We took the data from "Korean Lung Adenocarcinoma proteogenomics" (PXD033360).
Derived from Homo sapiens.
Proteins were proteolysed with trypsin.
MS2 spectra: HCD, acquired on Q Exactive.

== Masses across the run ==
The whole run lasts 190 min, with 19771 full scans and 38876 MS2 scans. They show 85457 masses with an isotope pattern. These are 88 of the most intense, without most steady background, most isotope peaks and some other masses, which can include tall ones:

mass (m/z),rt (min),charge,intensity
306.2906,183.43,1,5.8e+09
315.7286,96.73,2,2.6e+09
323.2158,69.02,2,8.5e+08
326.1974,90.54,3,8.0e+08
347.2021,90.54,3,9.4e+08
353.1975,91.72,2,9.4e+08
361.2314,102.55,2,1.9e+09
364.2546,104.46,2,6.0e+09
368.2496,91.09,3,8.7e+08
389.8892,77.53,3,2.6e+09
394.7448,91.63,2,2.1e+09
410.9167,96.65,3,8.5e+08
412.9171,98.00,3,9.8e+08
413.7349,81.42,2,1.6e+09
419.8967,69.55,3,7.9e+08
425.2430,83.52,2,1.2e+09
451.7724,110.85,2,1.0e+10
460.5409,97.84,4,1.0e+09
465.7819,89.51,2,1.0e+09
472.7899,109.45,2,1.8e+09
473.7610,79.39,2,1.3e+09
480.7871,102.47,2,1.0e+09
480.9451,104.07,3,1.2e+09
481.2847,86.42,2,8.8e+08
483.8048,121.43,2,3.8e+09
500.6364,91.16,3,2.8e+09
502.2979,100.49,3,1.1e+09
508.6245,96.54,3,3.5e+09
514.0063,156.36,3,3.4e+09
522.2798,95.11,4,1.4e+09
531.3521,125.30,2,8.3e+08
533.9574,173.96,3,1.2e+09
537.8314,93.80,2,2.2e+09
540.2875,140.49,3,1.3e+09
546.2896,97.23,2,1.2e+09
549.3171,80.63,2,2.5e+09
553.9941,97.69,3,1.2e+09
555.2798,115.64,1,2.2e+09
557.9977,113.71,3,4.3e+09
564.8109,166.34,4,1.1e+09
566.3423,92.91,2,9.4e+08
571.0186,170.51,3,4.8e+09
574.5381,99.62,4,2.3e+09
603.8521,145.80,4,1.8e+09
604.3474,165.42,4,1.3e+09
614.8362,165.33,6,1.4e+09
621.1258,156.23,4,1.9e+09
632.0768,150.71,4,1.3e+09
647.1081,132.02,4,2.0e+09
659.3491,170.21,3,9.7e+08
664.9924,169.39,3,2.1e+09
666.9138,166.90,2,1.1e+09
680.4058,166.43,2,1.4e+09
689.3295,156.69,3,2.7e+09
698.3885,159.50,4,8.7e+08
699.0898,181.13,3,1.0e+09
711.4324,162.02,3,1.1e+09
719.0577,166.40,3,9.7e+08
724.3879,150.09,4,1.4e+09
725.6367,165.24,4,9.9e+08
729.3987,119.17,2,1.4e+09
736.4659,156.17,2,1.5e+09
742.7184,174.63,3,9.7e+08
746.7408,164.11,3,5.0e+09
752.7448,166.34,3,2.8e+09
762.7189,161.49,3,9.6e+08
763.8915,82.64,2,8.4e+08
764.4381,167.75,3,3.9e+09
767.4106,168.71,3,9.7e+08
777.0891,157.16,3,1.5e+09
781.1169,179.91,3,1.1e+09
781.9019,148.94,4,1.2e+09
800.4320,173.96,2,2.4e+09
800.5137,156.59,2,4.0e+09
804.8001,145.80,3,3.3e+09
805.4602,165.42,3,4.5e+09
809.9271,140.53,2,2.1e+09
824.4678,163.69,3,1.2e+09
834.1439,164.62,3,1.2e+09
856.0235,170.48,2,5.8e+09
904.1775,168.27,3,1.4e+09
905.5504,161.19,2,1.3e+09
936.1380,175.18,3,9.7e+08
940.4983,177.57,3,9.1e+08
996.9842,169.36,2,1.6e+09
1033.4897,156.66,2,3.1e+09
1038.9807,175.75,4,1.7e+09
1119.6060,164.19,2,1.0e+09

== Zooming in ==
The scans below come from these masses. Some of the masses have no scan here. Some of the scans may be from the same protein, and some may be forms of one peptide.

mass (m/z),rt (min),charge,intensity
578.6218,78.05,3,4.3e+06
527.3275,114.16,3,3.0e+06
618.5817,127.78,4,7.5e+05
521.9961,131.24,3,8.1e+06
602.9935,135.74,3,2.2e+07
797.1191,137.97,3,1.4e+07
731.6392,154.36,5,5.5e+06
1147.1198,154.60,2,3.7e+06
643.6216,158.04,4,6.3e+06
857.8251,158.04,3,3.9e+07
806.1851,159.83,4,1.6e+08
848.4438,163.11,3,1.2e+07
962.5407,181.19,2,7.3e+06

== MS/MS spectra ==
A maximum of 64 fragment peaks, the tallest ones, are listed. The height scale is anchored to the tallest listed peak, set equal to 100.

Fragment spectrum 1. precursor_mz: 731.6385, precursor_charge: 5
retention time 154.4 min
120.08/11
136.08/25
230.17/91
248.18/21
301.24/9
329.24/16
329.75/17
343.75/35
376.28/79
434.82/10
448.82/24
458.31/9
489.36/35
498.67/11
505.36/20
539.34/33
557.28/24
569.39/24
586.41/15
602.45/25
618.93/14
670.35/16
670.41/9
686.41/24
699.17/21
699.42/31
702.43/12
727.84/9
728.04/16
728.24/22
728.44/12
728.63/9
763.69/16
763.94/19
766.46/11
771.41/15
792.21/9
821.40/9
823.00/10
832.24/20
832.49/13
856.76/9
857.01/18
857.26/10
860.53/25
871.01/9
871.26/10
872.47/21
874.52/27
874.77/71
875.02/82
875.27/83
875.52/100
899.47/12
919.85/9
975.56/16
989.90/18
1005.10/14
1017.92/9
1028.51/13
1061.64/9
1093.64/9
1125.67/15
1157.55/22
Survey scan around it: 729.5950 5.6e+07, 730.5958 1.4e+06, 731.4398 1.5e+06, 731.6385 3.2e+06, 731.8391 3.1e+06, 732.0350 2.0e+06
Hits:
1) [TMT6plex]-VK[TMT6plex]PLLQVTRQEEELQAK[TMT6plex]DEELLK[TMT6plex] selected as M+1 (confidence 99%)
Source protein: Myosin-10 (MYH10, P35580)
Peak annotations:
230.17	tag ion
376.28	y1
489.36	y2
343.75	b2^2
602.45	y3
860.53	y5
569.39	b6^2
448.82	b4^2
728.24	p-NH3^5+i
505.36	b5^2
989.90	y21^3
975.56	y6
329.24	b1
728.04	p-NH3^5
1125.67	b15^2
618.93	b7^2
1005.10	b13^2
728.44	p-NH3^5+2i
702.43	y8^2
498.67	b9^3
766.46	y9^2
823.00	y10^2
301.24	a1
728.63	p-NH3^5+3i
1061.64	b14^2
1017.92	b20^3
670.41	b13^3
727.84	p-H2O^5
919.85	y19^3

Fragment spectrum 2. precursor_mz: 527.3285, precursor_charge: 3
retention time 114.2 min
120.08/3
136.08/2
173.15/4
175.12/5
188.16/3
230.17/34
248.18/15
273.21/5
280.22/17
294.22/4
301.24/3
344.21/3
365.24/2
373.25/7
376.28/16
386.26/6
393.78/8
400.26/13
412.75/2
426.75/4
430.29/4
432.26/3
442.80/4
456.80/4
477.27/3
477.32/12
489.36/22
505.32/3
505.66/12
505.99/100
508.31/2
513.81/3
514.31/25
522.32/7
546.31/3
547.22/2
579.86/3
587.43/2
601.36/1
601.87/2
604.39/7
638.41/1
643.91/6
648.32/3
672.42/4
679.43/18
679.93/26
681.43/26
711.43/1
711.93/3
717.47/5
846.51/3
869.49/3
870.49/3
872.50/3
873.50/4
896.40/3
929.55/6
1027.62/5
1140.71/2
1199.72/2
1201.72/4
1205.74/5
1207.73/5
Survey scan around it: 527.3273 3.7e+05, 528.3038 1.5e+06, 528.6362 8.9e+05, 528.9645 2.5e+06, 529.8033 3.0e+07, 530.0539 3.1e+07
Hits:
1) [TMT6plex]-K[TMT6plex]M[Oxidation]EIDLK[TMT6plex] (confidence 90%)
Source protein: Myosin-10 (MYH10, P35580)
Peak annotations:
505.99	p-CH4SO^3
230.17	tag ion
489.36	y2
376.28	y1
604.39	y3
929.55	y6-CH4SO
1027.62	b5-CH4SO
717.47	y4
294.22	b1^2
546.31	b5^2
432.26	b3^2
846.51	y5
587.43	b1
1140.71	b6-CH4SO

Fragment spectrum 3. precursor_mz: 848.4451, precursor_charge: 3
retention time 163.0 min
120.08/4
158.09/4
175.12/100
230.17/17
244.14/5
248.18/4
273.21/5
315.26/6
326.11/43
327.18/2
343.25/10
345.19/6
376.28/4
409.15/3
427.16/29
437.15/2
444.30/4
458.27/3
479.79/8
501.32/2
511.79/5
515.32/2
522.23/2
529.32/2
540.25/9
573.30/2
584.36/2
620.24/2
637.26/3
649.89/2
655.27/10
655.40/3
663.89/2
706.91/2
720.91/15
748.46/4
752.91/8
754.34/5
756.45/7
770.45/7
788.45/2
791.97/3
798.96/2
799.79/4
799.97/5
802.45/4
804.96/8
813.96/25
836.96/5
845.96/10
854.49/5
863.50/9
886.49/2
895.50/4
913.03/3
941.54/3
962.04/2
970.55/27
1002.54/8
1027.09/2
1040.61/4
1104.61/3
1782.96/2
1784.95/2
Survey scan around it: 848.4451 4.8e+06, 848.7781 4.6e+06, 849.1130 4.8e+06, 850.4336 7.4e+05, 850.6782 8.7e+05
Hits:
1) [TMT6plex]-LTGM[Oxidation]AFRVPTANVSVVDLTC[Trioxidation]R (confidence 90%)
Source protein: Glyceraldehyde-3-phosphate dehydrogenase (GAPDH, P04406)
Peak annotations:
175.12	y1
326.11	y2
427.16	y3
230.17	tag ion
343.25	b1
845.96	b14^2
655.27	y5
540.25	y4
752.91	b12^2
1002.54	b17^2
315.26	a1
511.79	b7^2
836.96	b14-H2O^2
754.34	y6
158.09	y1-NH3
802.45	b13^2
444.30	b2
895.50	b15^2
120.08	imm F
637.26	y5-H2O
655.40	b5-CH4SO
409.15	y3-H2O
1104.61	b8-NH3
886.49	b15-H2O^2
501.32	b3
522.23	y4-H2O
584.36	b4-CH4SO

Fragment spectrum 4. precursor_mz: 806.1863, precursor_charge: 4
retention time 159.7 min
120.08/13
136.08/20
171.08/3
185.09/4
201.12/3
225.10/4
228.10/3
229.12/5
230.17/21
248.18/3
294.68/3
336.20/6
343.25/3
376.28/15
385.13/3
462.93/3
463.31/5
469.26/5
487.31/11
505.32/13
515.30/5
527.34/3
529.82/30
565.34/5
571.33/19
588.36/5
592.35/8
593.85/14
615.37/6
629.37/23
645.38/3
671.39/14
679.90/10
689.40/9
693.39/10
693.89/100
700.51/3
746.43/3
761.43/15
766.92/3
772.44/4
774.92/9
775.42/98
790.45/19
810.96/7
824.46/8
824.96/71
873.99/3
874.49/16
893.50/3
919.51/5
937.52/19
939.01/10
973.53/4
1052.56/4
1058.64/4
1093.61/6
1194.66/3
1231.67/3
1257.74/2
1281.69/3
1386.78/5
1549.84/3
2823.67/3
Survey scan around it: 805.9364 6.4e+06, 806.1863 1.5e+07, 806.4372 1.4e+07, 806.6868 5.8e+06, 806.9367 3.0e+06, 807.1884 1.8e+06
Hits:
1) [TMT6plex]-IK[TMT6plex]WGDAGAEYVVESTGVFTTM[Oxidation]EK[TMT6plex] (confidence 90%)
Source protein: Glyceraldehyde-3-phosphate dehydrogenase (GAPDH, P04406)
Peak annotations:
693.89	b9^2
775.42	b10^2
824.96	b11^2
529.82	b5^2
629.37	b8^2
230.17	tag ion
136.08	imm Y
937.52	y6-CH4SO
790.45	y5-CH4SO
874.49	b12^2
376.28	y1
593.85	b7^2
120.08	imm F
505.32	y2
487.31	y2-H2O
939.01	b13^2
689.40	y4-CH4SO
1093.61	y8-CH4SO
229.12	VE internal
588.36	y3-CH4SO
565.34	b6^2
1386.78	b9
463.31	b4-H2O^2
1052.56	b16-H2O^2
1058.64	b5
973.53	b14-H2O^2
1281.69	y10-CH4SO
1549.84	b10
343.25	b1
1194.66	y9-CH4SO
700.51	b2
201.12	VE-CO internal
1257.74	b8

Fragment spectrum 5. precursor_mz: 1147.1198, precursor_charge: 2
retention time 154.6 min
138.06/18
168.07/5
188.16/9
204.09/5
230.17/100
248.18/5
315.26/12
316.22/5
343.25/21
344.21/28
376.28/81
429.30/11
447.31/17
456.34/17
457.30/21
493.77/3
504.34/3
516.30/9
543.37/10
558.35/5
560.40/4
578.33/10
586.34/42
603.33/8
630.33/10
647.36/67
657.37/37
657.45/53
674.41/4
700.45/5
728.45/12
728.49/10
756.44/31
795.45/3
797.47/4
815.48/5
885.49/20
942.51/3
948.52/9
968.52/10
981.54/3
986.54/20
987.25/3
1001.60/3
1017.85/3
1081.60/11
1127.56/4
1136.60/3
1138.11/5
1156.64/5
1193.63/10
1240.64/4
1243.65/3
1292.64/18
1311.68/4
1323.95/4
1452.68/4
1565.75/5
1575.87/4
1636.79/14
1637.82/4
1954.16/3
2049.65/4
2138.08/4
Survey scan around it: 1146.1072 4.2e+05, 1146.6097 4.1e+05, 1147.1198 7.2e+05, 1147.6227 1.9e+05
Hits:
1) [TMT6plex]-IISNASC[Carbamidomethyl]TTN[Deamidated]C[Carbamidomethyl]LAPLAK[TMT6plex] (confidence 95%)
Source protein: Glyceraldehyde-3-phosphate dehydrogenase (GAPDH, P04406)
Peak annotations:
230.17	tag ion
376.28	y1
657.45	y4
343.25	b1
1292.64	b10
447.31	y2
456.34	b2
1636.79	b13
728.45	b5
315.26	a1
429.30	y2-H2O
543.37	b3
728.49	y5
1565.75	b12
815.48	b6
700.45	a5
1138.11	p-H2O^2
1452.68	b11
797.47	b6-H2O
560.40	y3
1001.60	y7

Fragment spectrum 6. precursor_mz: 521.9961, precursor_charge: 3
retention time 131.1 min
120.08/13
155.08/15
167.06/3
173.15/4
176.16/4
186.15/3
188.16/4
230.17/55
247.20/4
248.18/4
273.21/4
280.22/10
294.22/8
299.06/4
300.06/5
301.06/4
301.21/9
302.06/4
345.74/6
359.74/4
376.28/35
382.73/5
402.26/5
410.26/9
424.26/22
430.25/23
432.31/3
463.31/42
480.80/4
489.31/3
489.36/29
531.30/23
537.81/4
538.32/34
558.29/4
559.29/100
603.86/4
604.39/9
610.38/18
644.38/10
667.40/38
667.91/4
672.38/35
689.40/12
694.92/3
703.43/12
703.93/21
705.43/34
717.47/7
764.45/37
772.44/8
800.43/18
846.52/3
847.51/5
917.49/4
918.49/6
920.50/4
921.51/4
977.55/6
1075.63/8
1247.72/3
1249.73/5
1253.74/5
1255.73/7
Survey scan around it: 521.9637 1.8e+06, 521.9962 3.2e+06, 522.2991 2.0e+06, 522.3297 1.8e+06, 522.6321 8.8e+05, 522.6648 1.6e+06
Against scan 2, this peptide measures about 16.00 Da lighter. Shared peaks include that scan's b1^2, y1, y2, y3, y4 and y5. Shifted by that mass, divided by the ion's charge: that scan's b3^2 to 424.26, b5^2 to 538.32.
Hits:
1) [TMT6plex]-K[TMT6plex]MEIDLK[TMT6plex] (confidence 99%)
Source protein: Myosin-10 (MYH10, P35580)
Peak annotations:
230.17	tag ion
376.28	y1
538.32	b5^2
489.36	y2
424.26	b3^2
604.39	y3
294.22	b1^2
1075.63	b5
717.47	y4
977.55	y6
847.51	b3
480.80	b4^2
359.74	b2^2
846.52	y5
Likely interfering peptide: [TMT6plex]-AEELQPGFSK[TMT6plex] (3+, m/z 521.96): b2 430.25, y2 463.31, b3 559.29, y3 610.38, y4 667.40, b4 672.38, y5 764.45, b5 800.43

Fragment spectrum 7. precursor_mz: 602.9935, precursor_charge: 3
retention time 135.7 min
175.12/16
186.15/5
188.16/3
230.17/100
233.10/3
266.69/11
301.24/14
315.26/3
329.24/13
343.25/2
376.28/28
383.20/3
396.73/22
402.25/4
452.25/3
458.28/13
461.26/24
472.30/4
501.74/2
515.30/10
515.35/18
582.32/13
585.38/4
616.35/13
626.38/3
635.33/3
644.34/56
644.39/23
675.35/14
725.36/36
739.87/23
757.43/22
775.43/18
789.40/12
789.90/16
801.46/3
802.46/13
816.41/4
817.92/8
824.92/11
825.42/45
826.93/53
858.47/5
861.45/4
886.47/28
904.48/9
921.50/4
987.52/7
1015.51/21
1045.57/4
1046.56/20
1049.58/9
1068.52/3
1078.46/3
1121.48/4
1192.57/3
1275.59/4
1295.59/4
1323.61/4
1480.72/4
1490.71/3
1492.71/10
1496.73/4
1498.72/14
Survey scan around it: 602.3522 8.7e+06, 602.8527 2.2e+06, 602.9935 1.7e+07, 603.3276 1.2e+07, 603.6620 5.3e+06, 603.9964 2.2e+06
Hits:
1) [TMT6plex]-VEGELEEMERK[TMT6plex] (confidence 99%)
Source protein: Myosin-10 (MYH10, P35580)
Peak annotations:
230.17	tag ion
644.34	b4
886.47	b6
376.28	y1
461.26	y5^2
739.87	y10^2
644.39	y3-NH3
757.43	b5
396.73	y4^2
1015.51	b7
775.43	y4-NH3
515.35	y2-NH3
301.24	a1
675.35	y9^2
616.35	a4
329.24	b1
458.28	b2
582.32	y7^2
266.69	y2^2
515.30	b3
904.48	y5-NH3
987.52	a7
858.47	a6
921.50	y5
1275.59	b9
452.25	y5-H2O^2

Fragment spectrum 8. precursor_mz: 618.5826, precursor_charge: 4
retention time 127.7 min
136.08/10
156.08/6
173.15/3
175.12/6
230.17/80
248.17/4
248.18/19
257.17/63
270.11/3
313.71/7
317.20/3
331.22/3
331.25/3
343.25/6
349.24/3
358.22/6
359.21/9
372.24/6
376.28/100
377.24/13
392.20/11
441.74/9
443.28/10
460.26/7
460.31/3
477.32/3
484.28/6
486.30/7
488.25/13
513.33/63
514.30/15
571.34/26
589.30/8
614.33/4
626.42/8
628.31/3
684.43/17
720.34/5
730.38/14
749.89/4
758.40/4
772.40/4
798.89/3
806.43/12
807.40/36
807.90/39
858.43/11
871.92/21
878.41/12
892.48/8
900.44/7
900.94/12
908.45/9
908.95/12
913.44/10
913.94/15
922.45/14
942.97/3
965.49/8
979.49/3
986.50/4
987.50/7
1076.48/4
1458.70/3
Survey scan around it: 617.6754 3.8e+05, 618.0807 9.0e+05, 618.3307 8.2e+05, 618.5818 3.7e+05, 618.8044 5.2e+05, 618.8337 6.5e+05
Hits:
1) [TMT6plex]-EEELQGALARGDDETLHK[TMT6plex] selected as M+2 (confidence 99%)
Source protein: Myosin-10 (MYH10, P35580)
Peak annotations:
376.28	y1
230.17	tag ion
257.17	y2^2
513.33	y2
807.90	b13^2+i
807.40	b13^2
871.92	b14^2
913.94	b15-NH3^2
730.38	b4
922.45	b15^2
488.25	b2
806.43	y13^2
858.43	b5
913.44	b15-H2O^2
359.21	b1
626.42	y3
589.30	a3
460.26	a2
987.50	b7+i
313.71	y3^2
749.89	b12^2
986.50	b7
798.89	b13-NH3^2
331.22	a1

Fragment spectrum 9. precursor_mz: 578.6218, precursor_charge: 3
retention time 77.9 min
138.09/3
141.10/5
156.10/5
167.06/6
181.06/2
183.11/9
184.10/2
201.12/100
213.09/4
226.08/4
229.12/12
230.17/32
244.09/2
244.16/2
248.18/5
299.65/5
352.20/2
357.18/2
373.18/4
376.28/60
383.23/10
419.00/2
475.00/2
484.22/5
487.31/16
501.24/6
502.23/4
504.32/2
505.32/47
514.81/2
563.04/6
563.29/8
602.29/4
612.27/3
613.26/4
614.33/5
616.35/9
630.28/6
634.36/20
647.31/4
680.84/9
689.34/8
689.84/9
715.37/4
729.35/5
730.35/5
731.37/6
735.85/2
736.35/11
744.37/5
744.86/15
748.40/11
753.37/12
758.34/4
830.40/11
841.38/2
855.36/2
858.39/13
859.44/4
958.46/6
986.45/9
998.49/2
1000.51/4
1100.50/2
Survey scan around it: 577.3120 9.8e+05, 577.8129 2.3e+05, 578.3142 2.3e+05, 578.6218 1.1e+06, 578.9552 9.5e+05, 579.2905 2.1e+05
Hits:
1) DLQTRDEQNEEK[TMT6plex] (confidence 99%)
Source protein: Myosin-10 (MYH10, P35580)
Peak annotations:
201.12	a2
376.28	y1
505.32	y2
230.17	tag ion
634.36	y3
487.31	y2-H2O
744.86	y10-NH3^2
858.39	b7
753.37	y10^2
229.12	b2
748.40	y4
830.40	a7
986.45	b8
689.84	y9^2+i
616.35	y3-H2O
680.84	y9-NH3^2
689.34	y9^2
501.24	QTRD internal
958.46	a8
731.37	y4-NH3
614.33	b5
744.37	y10-H2O^2
729.35	b6
373.18	TRD internal
859.44	y5-NH3
502.23	TRDE internal
226.08	NE-H2O internal
244.09	NE internal
357.18	b3
244.16	y2-H2O^2
1100.50	b9

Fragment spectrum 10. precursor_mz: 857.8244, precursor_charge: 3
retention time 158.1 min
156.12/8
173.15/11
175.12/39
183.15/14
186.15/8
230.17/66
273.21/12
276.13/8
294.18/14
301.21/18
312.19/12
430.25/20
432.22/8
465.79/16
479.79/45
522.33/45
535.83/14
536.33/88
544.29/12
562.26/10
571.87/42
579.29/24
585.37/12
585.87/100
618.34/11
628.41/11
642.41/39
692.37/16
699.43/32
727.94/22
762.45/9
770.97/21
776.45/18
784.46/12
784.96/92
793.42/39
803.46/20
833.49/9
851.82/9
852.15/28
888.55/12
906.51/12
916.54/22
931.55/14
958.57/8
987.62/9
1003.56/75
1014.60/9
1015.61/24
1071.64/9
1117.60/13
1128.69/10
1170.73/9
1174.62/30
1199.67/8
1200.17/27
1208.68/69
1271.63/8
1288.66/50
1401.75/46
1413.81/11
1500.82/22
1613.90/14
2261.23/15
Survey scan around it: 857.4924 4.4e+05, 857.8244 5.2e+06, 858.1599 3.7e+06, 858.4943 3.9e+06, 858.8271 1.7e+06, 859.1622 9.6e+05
Hits:
1) [TMT6plex]-AENGK[TMT6plex]LVINGNPITIFQER (confidence 99%)
Source protein: Glyceraldehyde-3-phosphate dehydrogenase (GAPDH, P04406)
Peak annotations:
585.87	b7^2
784.96	b11^2
536.33	b6^2
1003.56	y8
230.17	tag ion
1288.66	y11
1401.75	y12
479.79	b5^2
642.41	b8^2
175.12	y1
793.42	y6
699.43	b9^2
1174.62	y10
852.15	p-NH3^3
579.29	y4
1500.82	y13
727.94	b10^2
430.25	b2
301.21	b1
776.45	b11-NH3^2
692.37	y5
294.18	PIT-H2O internal
1613.90	y14
931.55	b14-H2O^2
1117.60	y9
906.51	y7
273.21	a1
544.29	b3
312.19	PIT internal
562.26	y4-NH3
833.49	b12^2
1014.60	y16^2
1170.73	b7
851.82	p-H2O^3
432.22	y3
276.13	FQ internal
958.57	b5
1271.63	y11-NH3

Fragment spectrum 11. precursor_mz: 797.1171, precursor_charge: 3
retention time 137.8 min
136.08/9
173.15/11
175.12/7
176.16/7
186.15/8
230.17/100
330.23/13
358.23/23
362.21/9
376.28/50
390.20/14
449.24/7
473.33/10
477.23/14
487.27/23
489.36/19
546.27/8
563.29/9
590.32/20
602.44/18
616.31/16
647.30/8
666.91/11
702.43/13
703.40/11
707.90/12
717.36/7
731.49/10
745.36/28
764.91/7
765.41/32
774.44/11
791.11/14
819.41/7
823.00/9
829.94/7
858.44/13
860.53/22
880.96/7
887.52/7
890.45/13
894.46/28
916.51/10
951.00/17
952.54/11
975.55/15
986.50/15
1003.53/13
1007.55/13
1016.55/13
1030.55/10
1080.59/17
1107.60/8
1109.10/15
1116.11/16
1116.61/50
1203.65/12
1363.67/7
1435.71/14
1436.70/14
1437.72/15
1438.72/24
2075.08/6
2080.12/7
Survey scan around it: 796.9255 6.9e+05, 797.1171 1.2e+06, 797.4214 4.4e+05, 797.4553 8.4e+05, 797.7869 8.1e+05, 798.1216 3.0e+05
Hits:
1) [TMT6plex]-QEEELQAK[TMT6plex]DEELLK[TMT6plex] (confidence 99%)
Source protein: Myosin-10 (MYH10, P35580)
Peak annotations:
230.17	tag ion
376.28	y1
765.41	b9^2
745.36	b4
894.46	b11^2
487.27	b2
358.23	b1
860.53	y5
489.36	y2
602.44	y3
951.00	b12^2
616.31	b3
975.55	y6
986.50	b6
791.11	p-H2O^3
858.44	b5
1007.55	b13^2
702.43	y8^2
330.23	a1
707.90	b8^2
666.91	y7^2
731.49	y4
823.00	y10^2
717.36	a4
887.52	y11^2
829.94	b10^2

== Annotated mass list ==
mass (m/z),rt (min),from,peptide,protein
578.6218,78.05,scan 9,DLQTRDEQNEEK[TMT6plex],MYH10
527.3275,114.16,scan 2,[TMT6plex]-K[TMT6plex]M[Oxidation]EIDLK[TMT6plex],MYH10
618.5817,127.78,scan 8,[TMT6plex]-EEELQGALARGDDETLHK[TMT6plex] selected as M+2,MYH10
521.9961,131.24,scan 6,[TMT6plex]-K[TMT6plex]MEIDLK[TMT6plex],MYH10
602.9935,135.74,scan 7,[TMT6plex]-VEGELEEMERK[TMT6plex],MYH10
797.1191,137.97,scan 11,[TMT6plex]-QEEELQAK[TMT6plex]DEELLK[TMT6plex],MYH10
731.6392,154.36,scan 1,[TMT6plex]-VK[TMT6plex]PLLQVTRQEEELQAK[TMT6plex]DEELLK[TMT6plex] selected as M+1,MYH10
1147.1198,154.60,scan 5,[TMT6plex]-IISNASC[Carbamidomethyl]TTN[Deamidated]C[Carbamidomethyl]LAPLAK[TMT6plex],GAPDH
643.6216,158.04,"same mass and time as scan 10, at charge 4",[TMT6plex]-AENGK[TMT6plex]LVINGNPITIFQER,GAPDH
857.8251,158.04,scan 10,[TMT6plex]-AENGK[TMT6plex]LVINGNPITIFQER,GAPDH
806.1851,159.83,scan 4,[TMT6plex]-IK[TMT6plex]WGDAGAEYVVESTGVFTTM[Oxidation]EK[TMT6plex],GAPDH
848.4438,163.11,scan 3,[TMT6plex]-LTGM[Oxidation]AFRVPTANVSVVDLTC[Trioxidation]R,GAPDH
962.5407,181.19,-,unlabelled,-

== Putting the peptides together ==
- Scans 1, 2, 6, 7, 8, 9 and 11: 6 peptides of Myosin-10 (MYH10, P35580). These scans cover residues 841-863, 871-881, 1089-1106, 1579-1590 and 1621-1627 of its 1976 residues.
- Scans 3, 4, 5 and 10: 4 peptides of Glyceraldehyde-3-phosphate dehydrogenase (GAPDH, P04406). These scans cover residues 62-80, 85-107, 146-162 and 228-248 of its 335 residues.